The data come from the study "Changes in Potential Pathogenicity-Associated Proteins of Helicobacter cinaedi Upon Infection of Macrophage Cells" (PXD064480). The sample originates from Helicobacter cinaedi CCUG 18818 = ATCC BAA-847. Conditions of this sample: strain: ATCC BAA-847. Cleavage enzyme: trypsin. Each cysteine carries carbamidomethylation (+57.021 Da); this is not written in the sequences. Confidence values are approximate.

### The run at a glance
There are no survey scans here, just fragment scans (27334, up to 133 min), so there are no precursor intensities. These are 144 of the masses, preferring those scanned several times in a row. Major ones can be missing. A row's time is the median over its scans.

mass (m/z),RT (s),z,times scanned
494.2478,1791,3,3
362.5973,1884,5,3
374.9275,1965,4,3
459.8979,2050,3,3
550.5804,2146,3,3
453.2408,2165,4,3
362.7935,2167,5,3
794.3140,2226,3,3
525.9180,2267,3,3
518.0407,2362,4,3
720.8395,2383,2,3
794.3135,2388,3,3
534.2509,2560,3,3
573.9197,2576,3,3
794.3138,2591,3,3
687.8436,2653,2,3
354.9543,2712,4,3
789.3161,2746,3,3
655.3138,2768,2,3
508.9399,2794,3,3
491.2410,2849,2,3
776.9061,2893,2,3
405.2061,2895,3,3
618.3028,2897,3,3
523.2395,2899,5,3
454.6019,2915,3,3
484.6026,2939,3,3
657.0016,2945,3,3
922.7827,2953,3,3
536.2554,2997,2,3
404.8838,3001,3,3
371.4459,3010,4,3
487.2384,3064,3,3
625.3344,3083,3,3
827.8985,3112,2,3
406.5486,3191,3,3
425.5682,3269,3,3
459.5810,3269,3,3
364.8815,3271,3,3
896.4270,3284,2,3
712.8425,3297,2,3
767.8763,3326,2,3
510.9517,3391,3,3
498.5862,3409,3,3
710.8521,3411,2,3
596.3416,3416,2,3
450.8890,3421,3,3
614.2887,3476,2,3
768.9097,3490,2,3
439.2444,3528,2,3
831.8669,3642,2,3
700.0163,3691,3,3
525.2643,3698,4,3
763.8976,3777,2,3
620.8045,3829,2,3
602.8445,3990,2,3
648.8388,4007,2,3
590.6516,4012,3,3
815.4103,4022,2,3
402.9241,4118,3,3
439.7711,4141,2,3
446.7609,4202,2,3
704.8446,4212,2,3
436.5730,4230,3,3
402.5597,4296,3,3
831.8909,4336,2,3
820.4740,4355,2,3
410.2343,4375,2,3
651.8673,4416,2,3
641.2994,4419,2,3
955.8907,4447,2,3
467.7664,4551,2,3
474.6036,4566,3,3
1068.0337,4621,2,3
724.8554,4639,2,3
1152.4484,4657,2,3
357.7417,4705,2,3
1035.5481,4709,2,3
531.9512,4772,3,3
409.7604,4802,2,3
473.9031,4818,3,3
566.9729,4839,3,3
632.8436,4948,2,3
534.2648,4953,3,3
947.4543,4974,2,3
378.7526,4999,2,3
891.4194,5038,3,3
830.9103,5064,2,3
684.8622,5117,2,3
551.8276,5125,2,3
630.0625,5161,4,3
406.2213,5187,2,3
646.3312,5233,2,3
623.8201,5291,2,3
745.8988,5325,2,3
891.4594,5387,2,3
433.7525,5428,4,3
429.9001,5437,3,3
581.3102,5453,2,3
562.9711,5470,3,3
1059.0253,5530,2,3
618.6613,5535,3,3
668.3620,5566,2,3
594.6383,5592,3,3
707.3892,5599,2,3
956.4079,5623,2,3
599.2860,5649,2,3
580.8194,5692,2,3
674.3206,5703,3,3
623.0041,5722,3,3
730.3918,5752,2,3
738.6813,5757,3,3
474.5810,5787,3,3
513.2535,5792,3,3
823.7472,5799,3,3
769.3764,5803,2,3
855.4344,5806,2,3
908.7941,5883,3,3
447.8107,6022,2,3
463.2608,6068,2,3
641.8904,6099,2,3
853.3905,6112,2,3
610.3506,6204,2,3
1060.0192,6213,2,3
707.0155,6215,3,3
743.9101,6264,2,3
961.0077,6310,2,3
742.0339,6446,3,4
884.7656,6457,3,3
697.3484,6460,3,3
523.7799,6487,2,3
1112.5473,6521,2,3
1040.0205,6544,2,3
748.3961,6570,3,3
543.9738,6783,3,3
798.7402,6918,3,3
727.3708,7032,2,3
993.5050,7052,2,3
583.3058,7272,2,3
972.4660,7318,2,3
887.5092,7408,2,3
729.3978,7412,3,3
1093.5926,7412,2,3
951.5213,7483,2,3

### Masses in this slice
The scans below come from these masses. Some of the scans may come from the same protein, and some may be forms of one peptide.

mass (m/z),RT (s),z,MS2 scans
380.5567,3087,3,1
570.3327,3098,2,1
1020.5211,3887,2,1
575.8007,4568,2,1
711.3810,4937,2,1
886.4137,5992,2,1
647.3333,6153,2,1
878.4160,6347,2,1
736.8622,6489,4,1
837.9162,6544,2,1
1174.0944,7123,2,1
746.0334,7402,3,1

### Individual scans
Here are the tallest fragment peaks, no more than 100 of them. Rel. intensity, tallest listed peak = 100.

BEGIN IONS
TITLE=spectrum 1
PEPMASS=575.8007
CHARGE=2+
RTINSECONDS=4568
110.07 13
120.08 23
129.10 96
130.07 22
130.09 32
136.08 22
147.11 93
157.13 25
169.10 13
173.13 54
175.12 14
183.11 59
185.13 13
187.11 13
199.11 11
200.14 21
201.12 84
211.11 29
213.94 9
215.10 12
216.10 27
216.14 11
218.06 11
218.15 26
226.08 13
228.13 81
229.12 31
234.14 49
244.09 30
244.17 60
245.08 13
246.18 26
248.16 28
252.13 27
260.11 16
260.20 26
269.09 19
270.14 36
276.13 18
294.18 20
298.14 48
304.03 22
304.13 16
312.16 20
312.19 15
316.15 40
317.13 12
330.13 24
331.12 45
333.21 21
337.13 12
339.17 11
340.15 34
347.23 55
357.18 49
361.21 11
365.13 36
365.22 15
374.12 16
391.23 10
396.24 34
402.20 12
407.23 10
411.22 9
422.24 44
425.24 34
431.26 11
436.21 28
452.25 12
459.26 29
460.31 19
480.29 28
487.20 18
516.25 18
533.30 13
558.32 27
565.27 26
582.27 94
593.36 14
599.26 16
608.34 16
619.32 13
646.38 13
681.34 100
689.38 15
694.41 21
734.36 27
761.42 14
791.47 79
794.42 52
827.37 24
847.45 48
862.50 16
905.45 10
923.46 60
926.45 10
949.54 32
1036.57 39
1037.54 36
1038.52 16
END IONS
Shortlist:
1. LNELVCGFAK | firm
Source protein: DNA repair protein RecN (recN, A0AAI8QI16)
Interpreted peaks: {"y6+": 681.34, "y1-H2O+": 129.10, "y5+": 582.27, "y1+": 147.11, "y2-NH3+": 201.12, "b2+": 228.13, "y8+": 923.46, "y7+": 794.42, "b3+": 357.18, "y4+": 422.24, "int(CGF)": 365.13, "b3-NH3+": 340.15, "y1-NH3+": 130.09, "b2-NH3+": 211.11, "y2+": 218.15, "Imm-F": 120.08, "a2+": 200.14, "int(GFA)": 276.13, "y3+": 365.22, "int(VCG)": 317.13, "b4-H2O+": 452.25, "b3-H2O+": 339.17, "y8-H2O+": 905.45}
Likely also present: ISSAPTLFVSK (2+), giving y2+ 234.14, y3+ 333.21, y5+ 593.36, y6+ 694.41, y7+ 791.47, y8+ 862.50, y10+ 1036.57

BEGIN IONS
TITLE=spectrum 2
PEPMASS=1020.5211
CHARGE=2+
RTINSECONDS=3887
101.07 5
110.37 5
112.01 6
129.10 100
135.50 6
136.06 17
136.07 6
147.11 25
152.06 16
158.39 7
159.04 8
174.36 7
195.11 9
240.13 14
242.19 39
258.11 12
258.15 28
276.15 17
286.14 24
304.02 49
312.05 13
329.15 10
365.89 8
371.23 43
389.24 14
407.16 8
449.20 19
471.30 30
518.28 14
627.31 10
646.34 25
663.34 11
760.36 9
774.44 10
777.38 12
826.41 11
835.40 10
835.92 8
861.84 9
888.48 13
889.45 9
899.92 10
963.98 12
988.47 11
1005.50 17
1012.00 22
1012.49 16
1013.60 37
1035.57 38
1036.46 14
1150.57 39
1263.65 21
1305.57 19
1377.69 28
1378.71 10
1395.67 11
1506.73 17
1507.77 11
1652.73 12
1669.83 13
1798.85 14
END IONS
Shortlist:
1. LKEYENLDFNKQELEK | firm
Source protein: DNA repair protein RecN (recN, A0AAI8QI16)
Interpreted peaks: {"y1-H2O+": 129.10, "b3+": 371.23, "b2+": 242.19, "y9+": 1150.57, "y8+": 1035.57, "y11+": 1377.69, "y2-H2O+": 258.15, "y1+": 147.11, "y5+": 646.34, "parent-NH3++": 1012.00, "y10+": 1263.65, "y2+": 276.15, "b8+": 1005.50, "y12+": 1506.73, "y3+": 389.24, "y4+": 518.28, "y14+": 1798.85, "y13+": 1669.83, "y7+": 888.48, "b6+": 777.38, "y15++": 963.98, "b13++": 826.41, "b8-NH3+": 988.47, "b5+": 663.34, "y14++": 899.92, "y13++": 835.40, "y6+": 774.44, "b6-NH3+": 760.36, "int(YEN)": 407.16, "Imm-Y": 136.07, "Imm-Q": 101.07}

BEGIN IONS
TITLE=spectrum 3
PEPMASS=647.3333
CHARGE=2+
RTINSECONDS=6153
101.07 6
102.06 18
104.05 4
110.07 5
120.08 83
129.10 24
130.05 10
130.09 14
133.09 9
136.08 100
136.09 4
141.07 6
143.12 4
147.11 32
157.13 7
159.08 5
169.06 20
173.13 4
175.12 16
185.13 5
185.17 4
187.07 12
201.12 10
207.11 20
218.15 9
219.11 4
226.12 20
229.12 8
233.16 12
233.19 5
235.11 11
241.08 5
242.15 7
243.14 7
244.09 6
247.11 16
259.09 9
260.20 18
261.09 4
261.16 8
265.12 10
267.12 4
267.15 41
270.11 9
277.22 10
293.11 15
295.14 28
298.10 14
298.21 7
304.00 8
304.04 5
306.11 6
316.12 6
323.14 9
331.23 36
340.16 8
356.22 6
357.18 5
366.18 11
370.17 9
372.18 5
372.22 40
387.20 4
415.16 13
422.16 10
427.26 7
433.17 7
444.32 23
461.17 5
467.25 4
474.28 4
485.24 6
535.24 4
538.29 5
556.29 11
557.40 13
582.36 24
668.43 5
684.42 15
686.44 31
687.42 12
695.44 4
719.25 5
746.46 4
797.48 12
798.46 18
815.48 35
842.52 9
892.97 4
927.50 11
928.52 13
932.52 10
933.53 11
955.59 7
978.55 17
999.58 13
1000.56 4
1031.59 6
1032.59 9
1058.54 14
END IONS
Shortlist:
1. EGEYEELLALK | firm
Source protein: DNA repair protein RecN (recN, A0AAI8QI16)
Interpreted peaks: {"Imm-Y": 136.08, "y3+": 331.23, "y7+": 815.48, "y1+": 147.11, "y6+": 686.44, "y1-H2O+": 129.10, "y4+": 444.32, "b2-H2O+": 169.06, "y2+": 260.20, "a1+": 102.06, "y7-NH3+": 798.46, "y8+": 978.55, "y1-NH3+": 130.09, "b3-H2O+": 298.10, "y5+": 557.40, "y7-H2O+": 797.48, "b2+": 187.07, "int(EYE)": 422.16, "int(LLA)": 298.21, "int(ELLA)": 427.26, "b3+": 316.12, "int(ELL)": 356.22, "b4-H2O+": 461.17, "b6-H2O+": 719.25, "int(EEL)": 372.18, "y6-H2O+": 668.43, "a2+": 159.08, "int(YEEL)": 535.24}

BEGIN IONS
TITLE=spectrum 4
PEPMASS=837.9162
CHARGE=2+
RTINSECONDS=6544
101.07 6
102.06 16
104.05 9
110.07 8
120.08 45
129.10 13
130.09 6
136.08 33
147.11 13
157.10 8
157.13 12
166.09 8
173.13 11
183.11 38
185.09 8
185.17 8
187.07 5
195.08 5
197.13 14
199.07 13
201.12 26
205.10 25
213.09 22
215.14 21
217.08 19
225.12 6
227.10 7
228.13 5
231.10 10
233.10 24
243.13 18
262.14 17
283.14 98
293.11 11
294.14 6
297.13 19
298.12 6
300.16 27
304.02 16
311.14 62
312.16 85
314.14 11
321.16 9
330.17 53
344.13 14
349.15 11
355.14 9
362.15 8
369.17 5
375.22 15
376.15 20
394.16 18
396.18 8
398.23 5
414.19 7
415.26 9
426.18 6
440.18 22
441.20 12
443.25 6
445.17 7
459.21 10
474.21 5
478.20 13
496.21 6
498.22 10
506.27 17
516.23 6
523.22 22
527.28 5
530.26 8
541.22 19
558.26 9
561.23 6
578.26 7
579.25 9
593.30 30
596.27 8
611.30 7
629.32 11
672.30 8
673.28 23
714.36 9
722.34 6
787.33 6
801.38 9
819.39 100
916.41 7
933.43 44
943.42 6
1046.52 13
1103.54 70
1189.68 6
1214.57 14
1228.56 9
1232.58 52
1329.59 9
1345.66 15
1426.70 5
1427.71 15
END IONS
Shortlist:
1. LSEIEGLNPESMLDK | firm
Source protein: DNA repair protein RecN (recN, A0AAI8QI16)
Interpreted peaks: {"y7+": 819.39, "b3-H2O+": 312.16, "y10+": 1103.54, "b3+": 330.17, "y11+": 1232.58, "y8+": 933.43, "b2-H2O+": 183.11, "y5+": 593.30, "int(IEG)": 300.16, "b2+": 201.12, "int(PESMLD)": 673.28, "y4+": 506.27, "y2+": 262.14, "Imm-E": 102.06, "y12+": 1345.66, "y3+": 375.22, "y11-H2O+": 1214.57, "y9+": 1046.52, "y1+": 147.11, "y1-H2O+": 129.10, "a2+": 173.13, "b6+": 629.32, "int(PES)": 314.14, "int(SEIE)": 459.21, "y7-H2O+": 801.38, "Imm-M": 104.05, "int(PESML)": 558.26, "a4+": 415.26, "b6-H2O+": 611.30, "y8-NH3+": 916.41, "int(PESM)": 445.17, "y1-NH3+": 130.09, "y6+": 722.34, "b4+": 443.25}

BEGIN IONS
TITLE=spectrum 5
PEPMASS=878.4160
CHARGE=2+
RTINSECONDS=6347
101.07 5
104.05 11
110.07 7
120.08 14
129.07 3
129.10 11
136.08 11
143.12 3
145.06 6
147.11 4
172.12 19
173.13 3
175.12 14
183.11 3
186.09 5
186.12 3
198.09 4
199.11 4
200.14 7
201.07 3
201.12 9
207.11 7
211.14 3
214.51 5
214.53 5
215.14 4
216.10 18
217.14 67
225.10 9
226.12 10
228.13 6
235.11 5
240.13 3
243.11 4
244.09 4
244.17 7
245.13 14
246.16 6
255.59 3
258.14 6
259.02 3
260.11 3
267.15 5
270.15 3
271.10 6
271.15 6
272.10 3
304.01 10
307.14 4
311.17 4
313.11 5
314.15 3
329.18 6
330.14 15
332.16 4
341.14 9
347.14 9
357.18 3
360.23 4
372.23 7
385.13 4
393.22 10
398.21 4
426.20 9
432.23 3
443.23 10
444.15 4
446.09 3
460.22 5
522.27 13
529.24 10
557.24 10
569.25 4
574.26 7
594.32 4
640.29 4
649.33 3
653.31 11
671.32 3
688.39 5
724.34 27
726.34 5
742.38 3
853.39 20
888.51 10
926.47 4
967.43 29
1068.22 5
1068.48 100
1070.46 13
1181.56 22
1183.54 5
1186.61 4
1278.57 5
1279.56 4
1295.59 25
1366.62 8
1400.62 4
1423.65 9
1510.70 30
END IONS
Shortlist:
1. MISGANITNEAMEFAR via the M+1 peak | firm
Source protein: DNA repair protein RecN (recN, A0AAI8QI16)
Interpreted peaks: {"y9+": 1068.48, "a2+": 217.14, "y14+": 1510.70, "y8+": 967.43, "y6+": 724.34, "y11+": 1295.59, "y10+": 1181.56, "y7+": 853.39, "int(TN)": 216.10, "int(SGAN)": 330.14, "b2+": 245.13, "y1+": 175.12, "Imm-F": 120.08, "y4+": 522.27, "Imm-M": 104.05, "y5+": 653.31, "y3+": 393.22, "int(NITN)": 443.23, "b6-NH3+": 557.24, "y13+": 1423.65, "int(IS)": 201.12, "y12+": 1366.62, "b6+": 574.26, "int(NI-CO)": 200.14, "y2+": 246.16, "int(ISG)": 258.14, "int(NI)": 228.13, "int(SG)": 145.06, "int(NIT)": 329.18, "y11-NH3+": 1278.57, "int(GA-CO)": 101.07, "int(AN)": 186.09, "b5+": 460.22, "int(NE)": 244.09, "int(IT)": 215.14, "b3+": 332.16, "int(NIT-H2O)": 311.17, "int(TN-H2O)": 198.09, "int(GAN)": 243.11, "int(ISG-H2O)": 240.13, "b3-H2O+": 314.15, "int(IS-H2O)": 183.11, "a5+": 432.23, "int(IS-CO)": 173.13, "int(GA)": 129.07}

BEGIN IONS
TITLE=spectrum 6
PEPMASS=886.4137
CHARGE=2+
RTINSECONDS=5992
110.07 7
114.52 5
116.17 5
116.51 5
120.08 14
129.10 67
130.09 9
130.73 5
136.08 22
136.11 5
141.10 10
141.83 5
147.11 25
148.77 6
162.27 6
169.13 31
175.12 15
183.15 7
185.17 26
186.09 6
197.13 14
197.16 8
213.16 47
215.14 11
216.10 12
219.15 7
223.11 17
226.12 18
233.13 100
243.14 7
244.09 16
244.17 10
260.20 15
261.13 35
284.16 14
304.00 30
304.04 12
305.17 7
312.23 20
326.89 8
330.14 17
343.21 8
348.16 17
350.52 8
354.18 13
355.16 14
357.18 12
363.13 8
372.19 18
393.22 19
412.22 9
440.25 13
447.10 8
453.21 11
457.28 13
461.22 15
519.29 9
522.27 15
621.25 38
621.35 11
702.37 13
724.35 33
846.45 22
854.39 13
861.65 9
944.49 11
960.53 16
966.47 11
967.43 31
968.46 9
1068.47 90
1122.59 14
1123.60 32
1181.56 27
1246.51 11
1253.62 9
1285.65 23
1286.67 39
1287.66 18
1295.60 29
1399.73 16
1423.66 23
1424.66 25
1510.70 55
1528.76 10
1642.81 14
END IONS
Shortlist:
1. M[+15.9949]ISGANITNEAMEFAR via the M+1 peak | firm
Source protein: DNA repair protein RecN (recN, A0AAI8QI16)
Interpreted peaks: {"a2+": 233.13, "y9+": 1068.47, "y14+": 1510.70, "b2+": 261.13, "y6+": 724.35, "y8+": 967.43, "y11+": 1295.60, "y10+": 1181.56, "y13+ 13C": 1424.66, "y13+": 1423.66, "y3+": 393.22, "b3-H2O+": 330.14, "b3+": 348.16, "y4+": 522.27, "y1+": 175.12, "b2-CH4SO+": 197.13, "Imm-F": 120.08, "b3-CH4SO+": 284.16, "int(SGA)": 216.10, "b5-CH4SO+": 412.22}

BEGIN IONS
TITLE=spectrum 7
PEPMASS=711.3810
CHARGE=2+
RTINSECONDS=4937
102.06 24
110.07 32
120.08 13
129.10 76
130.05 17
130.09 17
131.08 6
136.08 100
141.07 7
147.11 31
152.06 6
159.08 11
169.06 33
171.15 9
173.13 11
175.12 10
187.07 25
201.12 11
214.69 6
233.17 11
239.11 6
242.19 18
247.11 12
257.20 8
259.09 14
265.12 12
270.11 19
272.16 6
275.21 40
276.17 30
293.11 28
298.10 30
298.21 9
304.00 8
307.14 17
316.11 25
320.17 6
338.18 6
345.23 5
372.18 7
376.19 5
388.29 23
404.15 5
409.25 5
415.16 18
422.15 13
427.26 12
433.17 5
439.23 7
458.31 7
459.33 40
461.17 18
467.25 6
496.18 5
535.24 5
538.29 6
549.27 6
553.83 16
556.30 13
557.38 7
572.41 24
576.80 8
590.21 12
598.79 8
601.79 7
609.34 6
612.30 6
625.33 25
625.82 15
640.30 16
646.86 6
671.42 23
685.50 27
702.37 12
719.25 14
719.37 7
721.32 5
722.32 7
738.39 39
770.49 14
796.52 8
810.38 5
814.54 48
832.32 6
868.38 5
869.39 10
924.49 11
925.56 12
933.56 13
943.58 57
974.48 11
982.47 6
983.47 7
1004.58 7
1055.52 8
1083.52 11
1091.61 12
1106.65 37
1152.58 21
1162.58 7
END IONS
Relative to scan 3, this peptide measures about 128.10 Da heavier. Recurring here: that scan's b2+, b3+ and y1+. Shifted by that mass: scan 3's y2+ to 388.29 (y3+ here), y3+ to 459.33 (y4+ here), y4+ to 572.41 (y5+ here), y5+ to 685.50 (y6+ here), y6+ to 814.54 (y7+ here).
Shortlist:
1. EGEYEELLALKK | firm
Source protein: DNA repair protein RecN (recN, A0AAI8QI16)
Interpreted peaks: {"Imm-Y": 136.08, "y1-H2O+": 129.10, "y8+": 943.58, "y7+": 814.54, "y4+": 459.33, "y2+": 275.21, "y9+": 1106.65, "b2-H2O+": 169.06, "y1+": 147.11, "b3-H2O+": 298.10, "int(EY)": 293.11, "y6+": 685.50, "b3+": 316.11, "b2+": 187.07, "y5+": 572.41, "a1+": 102.06, "y3+": 388.29, "int(LK)": 242.19, "b4-H2O+": 461.17, "y1-NH3+": 130.09, "y9++": 553.83, "b6-H2O+": 719.25, "int(EE)": 259.09, "int(EYE)": 422.15, "int(EY-CO)": 265.12, "b5-H2O+": 590.21, "int(ELLA)": 427.26, "a2+": 159.08, "int(LLA)": 298.21, "y2-H2O+": 257.20, "y7-H2O+": 796.52, "int(EEL)": 372.18, "y11++": 646.86, "y10-H2O++": 609.34, "int(YEEL)": 535.24, "int(EYE-H2O)": 404.15}
Likely also present: SAIFHENDKSAYVNVLVAR (3+), giving y1+ 175.12, b3+ 272.16, y3+ 345.23, y4+ 458.31, y5+ 557.38, y6+ 671.42, y7+ 770.49

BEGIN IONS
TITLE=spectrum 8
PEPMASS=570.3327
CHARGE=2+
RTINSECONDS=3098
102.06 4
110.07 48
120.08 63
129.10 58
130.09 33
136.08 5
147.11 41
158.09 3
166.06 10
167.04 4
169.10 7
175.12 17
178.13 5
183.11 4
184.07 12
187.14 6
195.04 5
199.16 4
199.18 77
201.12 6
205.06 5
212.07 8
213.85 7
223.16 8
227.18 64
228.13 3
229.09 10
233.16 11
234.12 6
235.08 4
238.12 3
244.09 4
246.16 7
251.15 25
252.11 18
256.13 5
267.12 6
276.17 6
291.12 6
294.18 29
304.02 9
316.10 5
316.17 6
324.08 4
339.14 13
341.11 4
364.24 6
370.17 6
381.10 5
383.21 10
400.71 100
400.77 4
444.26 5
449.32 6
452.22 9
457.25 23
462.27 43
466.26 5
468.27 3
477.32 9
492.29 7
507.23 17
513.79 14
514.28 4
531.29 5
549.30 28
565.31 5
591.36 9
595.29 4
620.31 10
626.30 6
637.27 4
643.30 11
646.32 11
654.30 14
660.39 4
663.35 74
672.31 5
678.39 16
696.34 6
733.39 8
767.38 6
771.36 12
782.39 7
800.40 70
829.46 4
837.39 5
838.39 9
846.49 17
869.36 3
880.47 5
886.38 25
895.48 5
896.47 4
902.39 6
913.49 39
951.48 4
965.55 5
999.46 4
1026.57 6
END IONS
Shortlist:
1. ILIHNSPAFK | firm
Source protein: DNA repair protein RecN (recN, A0AAI8QI16)
Interpreted peaks: {"y7++": 400.71, "a2+": 199.18, "y6+": 663.35, "y7+": 800.40, "b2+": 227.18, "Imm-F": 120.08, "y1-H2O+": 129.10, "Imm-H": 110.07, "y4+": 462.27, "y1+": 147.11, "y8+": 913.49, "y1-NH3+": 130.09, "y2+": 294.18, "y5+": 549.30, "int(IH)": 251.15, "y8++": 457.25, "int(HN)": 252.11, "b8+": 846.49, "b6+": 678.39, "y9++": 513.79, "int(HNS)": 339.14, "y6-NH3+": 646.32, "b5+": 591.36, "int(IHNS)": 452.22, "b4+": 477.32, "int(IH-CO)": 223.16, "y7-H2O+": 782.39, "int(PA)": 169.10, "a4+": 449.32, "y2-H2O+": 276.17, "y9+": 1026.57, "int(NSPA)": 370.17, "int(PAF)": 316.17, "int(LIH)": 364.24, "int(SPA)": 256.13, "y5-H2O+": 531.29, "y8-H2O+": 895.48, "y4-H2O+": 444.26, "y8-NH3+": 896.47, "b6-H2O+": 660.39, "b8-NH3+": 829.46, "int(SPA-H2O)": 238.12}

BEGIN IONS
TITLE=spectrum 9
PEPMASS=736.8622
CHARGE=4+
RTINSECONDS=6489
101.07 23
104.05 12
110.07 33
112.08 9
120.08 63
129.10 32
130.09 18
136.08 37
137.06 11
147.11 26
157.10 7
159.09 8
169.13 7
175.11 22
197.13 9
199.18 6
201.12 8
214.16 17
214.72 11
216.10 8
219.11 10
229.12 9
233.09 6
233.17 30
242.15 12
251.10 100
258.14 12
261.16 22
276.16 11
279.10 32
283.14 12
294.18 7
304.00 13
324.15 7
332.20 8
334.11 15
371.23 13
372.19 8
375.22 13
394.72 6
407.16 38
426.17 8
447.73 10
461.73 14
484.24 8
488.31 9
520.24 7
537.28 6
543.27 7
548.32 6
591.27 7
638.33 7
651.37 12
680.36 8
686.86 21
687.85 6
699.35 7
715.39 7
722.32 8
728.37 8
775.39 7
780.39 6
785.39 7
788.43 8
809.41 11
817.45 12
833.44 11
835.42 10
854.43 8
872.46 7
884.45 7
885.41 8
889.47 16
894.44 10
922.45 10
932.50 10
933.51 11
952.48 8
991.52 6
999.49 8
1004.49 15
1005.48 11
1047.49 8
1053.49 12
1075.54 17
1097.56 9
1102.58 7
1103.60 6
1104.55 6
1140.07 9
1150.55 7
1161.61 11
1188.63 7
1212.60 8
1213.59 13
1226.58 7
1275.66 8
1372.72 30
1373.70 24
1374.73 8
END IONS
Shortlist:
1. DYQIFAISHQTHMPSLADTHYLVEK | firm
Source protein: DNA repair protein RecN (recN, A0AAI8QI16)
Interpreted peaks: {"a2+": 251.10, "Imm-F": 120.08, "b3+": 407.16, "Imm-Y": 136.08, "Imm-H": 110.07, "y1-H2O+": 129.10, "b2+": 279.10, "y12+": 1372.72, "int(IF-CO)": 233.17, "y1+": 147.11, "Imm-Q": 101.07, "int(IF)": 261.16, "y12++": 686.86, "y1-NH3+": 130.09, "b9+": 1075.54, "int(QI-CO)": 214.16, "y7+": 889.47, "y8+": 1004.49, "y3+": 375.22, "int(QI)": 242.15, "y5+": 651.37, "y2-H2O+": 258.14, "Imm-M": 104.05, "y2+": 276.16, "int(FA)": 219.11, "y4+": 488.31, "int(VE)": 229.12, "y18++": 1047.49, "int(IS)": 201.12, "y6+": 788.43, "y11+": 1275.66, "int(IFA)": 332.20, "int(PSLAD)": 484.24, "y10+": 1188.63, "y7-NH3+": 872.46, "y11++": 638.33, "b4+": 520.24, "y6++": 394.72}

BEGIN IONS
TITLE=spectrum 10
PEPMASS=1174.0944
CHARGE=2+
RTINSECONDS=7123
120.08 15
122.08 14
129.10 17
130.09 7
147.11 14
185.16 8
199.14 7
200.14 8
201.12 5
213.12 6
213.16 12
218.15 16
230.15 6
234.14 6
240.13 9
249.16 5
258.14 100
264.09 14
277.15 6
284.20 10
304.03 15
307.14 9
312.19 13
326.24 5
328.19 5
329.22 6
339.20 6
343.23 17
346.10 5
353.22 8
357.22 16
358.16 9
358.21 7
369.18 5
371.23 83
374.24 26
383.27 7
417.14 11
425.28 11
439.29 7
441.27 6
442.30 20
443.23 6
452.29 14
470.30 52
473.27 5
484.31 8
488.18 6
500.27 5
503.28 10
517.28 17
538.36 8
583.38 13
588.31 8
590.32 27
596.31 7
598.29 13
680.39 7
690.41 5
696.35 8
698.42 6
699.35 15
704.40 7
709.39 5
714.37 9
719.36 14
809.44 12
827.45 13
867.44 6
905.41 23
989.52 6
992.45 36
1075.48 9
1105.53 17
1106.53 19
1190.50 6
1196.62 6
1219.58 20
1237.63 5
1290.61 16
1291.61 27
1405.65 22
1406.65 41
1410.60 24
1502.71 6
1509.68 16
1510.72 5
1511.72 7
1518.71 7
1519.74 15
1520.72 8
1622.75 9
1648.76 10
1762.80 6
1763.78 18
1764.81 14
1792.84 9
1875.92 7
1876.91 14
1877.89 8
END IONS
Shortlist:
1. SGILVLDEIDANLSGEESEGVAK via the M+2 peak | firm
Source protein: DNA repair protein RecN (recN, A0AAI8QI16)
Interpreted peaks: {"b3+": 258.14, "b4+": 371.23, "b5+": 470.30, "y14+ 13C": 1406.65, "y10+": 992.45, "y6+": 590.32, "y13+ 13C": 1291.61, "y4+": 374.24, "y9+": 905.41, "y14+": 1405.65, "a5+": 442.30, "y12+": 1219.58, "y11+ 13C": 1106.53, "y1-H2O+": 129.10, "a4+": 343.23, "y11+": 1105.53, "y4-NH3+": 357.22, "y13+": 1290.61, "y2+": 218.15, "y1+": 147.11, "y7+": 719.36, "b5-H2O+": 452.29, "b6+": 583.38, "b8+": 827.45, "int(LV)": 213.16, "b8-H2O+": 809.44, "y5+": 503.28, "int(GIL)": 284.20, "b3-H2O+": 240.13, "int(LDE)": 358.16, "b4-H2O+": 353.22, "y2-H2O+": 200.14, "int(LV-CO)": 185.16, "y15+": 1518.71, "int(GILV)": 383.27, "y1-NH3+": 130.09, "b7-H2O+": 680.39, "y17+": 1762.80, "a3+": 230.15, "int(LVLD)": 441.27, "b7+": 698.42, "int(VLD)": 328.19, "y2-NH3+": 201.12, "int(ILV)": 326.24}

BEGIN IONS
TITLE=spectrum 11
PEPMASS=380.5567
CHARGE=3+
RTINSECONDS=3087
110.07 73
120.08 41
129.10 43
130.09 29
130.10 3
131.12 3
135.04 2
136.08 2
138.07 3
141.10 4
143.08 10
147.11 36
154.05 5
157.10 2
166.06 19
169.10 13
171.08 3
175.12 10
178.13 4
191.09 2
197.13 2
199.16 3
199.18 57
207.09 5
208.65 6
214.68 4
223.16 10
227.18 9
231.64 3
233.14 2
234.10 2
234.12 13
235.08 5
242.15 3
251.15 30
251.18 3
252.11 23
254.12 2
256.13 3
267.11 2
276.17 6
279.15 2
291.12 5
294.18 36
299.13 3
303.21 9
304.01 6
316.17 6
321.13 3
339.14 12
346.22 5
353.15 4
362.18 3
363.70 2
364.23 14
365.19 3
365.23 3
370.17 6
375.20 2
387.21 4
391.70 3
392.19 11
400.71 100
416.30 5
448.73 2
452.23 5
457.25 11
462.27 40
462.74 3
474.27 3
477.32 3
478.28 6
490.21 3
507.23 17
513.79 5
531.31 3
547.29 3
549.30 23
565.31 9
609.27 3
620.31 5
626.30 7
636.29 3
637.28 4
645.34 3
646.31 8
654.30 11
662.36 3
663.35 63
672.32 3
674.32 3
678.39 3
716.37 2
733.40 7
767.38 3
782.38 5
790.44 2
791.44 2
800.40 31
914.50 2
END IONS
The same neutral mass as scan 8, at another charge and at about the same time. Recurring here: scan 8's y2+, y4+, y5+, y6+, y7+, y7++, y8++ and y9++.
Shortlist:
1. ILIHNSPAFK | firm
Source protein: DNA repair protein RecN (recN, A0AAI8QI16)
Interpreted peaks: {"y7++": 400.71, "Imm-H": 110.07, "y6+": 663.35, "a2+": 199.18, "y1-H2O+": 129.10, "Imm-F": 120.08, "y4+": 462.27, "y1+": 147.11, "y2+": 294.18, "y7+": 800.40, "int(IH)": 251.15, "y1-NH3+": 130.09, "y5+": 549.30, "int(HN)": 252.11, "int(LIH)": 364.23, "int(PA)": 169.10, "int(HNS)": 339.14, "y8++": 457.25, "y7-NH3++": 392.19, "int(IH-CO)": 223.16, "b2+": 227.18, "int(NSPA)": 370.17, "int(LIHN)": 478.28, "int(PAF)": 316.17, "y2-H2O+": 276.17, "int(IHNS)": 452.23, "y9++": 513.79, "int(PA-CO)": 141.10, "int(SPA)": 256.13, "int(HNS-H2O)": 321.13, "y7-H2O++": 391.70, "b6+": 678.39, "y4++": 231.64, "int(NSP)": 299.13, "y6-H2O+": 645.34, "b4+": 477.32, "y8-NH3++": 448.73}

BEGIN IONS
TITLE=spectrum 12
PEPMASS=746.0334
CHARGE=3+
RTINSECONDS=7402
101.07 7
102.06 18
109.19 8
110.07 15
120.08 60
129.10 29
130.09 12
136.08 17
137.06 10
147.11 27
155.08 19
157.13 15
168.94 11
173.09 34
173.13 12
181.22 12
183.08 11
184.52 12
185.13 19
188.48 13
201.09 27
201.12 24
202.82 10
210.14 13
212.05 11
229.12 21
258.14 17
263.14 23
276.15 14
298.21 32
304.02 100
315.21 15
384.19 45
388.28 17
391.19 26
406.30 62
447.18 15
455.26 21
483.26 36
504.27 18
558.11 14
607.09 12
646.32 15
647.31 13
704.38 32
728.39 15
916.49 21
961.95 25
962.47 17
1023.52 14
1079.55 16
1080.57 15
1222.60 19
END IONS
Shortlist:
1. EALN[+0.9840]ATQHFEEFLSLIDEK via the M+1 peak | fair
2. EALNATQ[+0.9840]HFEEFLSLIDEK via the M+1 peak | speculative
Source protein: DNA repair protein RecN (recN, A0AAI8QI16)
Interpreted peaks (best match): {"Imm-F": 120.08, "a2+": 173.09, "y6+": 704.38, "y1-H2O+": 129.10, "y1+": 147.11, "b2+": 201.09, "y3+": 391.19, "y10+": 1222.60, "y4+": 504.27, "a1+": 102.06, "y2-H2O+": 258.14, "Imm-H": 110.07, "y2+": 276.15, "y1-NH3+": 130.09, "b2-H2O+": 183.08, "Imm-Q": 101.07}

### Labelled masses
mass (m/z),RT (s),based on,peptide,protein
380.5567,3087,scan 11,ILIHNSPAFK,recN
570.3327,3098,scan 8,ILIHNSPAFK,recN
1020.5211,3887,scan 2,LKEYENLDFNKQELEK,recN
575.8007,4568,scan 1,LNELVCGFAK,recN
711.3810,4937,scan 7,EGEYEELLALKK,recN
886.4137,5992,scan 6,M[+15.9949]ISGANITNEAMEFAR via the M+1 peak,recN
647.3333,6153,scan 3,EGEYEELLALK,recN
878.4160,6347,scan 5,MISGANITNEAMEFAR via the M+1 peak,recN
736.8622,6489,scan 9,DYQIFAISHQTHMPSLADTHYLVEK,recN
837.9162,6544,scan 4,LSEIEGLNPESMLDK,recN
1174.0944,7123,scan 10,SGILVLDEIDANLSGEESEGVAK via the M+2 peak,recN
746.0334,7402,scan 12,EALN[+0.9840]ATQHFEEFLSLIDEK via the M+1 peak (uncertain),recN

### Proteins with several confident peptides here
- Scans 1, 2, 3, 4, 5, 6, 7, 8, 9, 10, 11 and 12: 10 peptides of DNA repair protein RecN (recN, A0AAI8QI16). These scans cover residues 5-14, 106-115, 197-208, 225-243, 265-279, 307-322, 417-439, 447-471 and 493-508 of its 516 residues.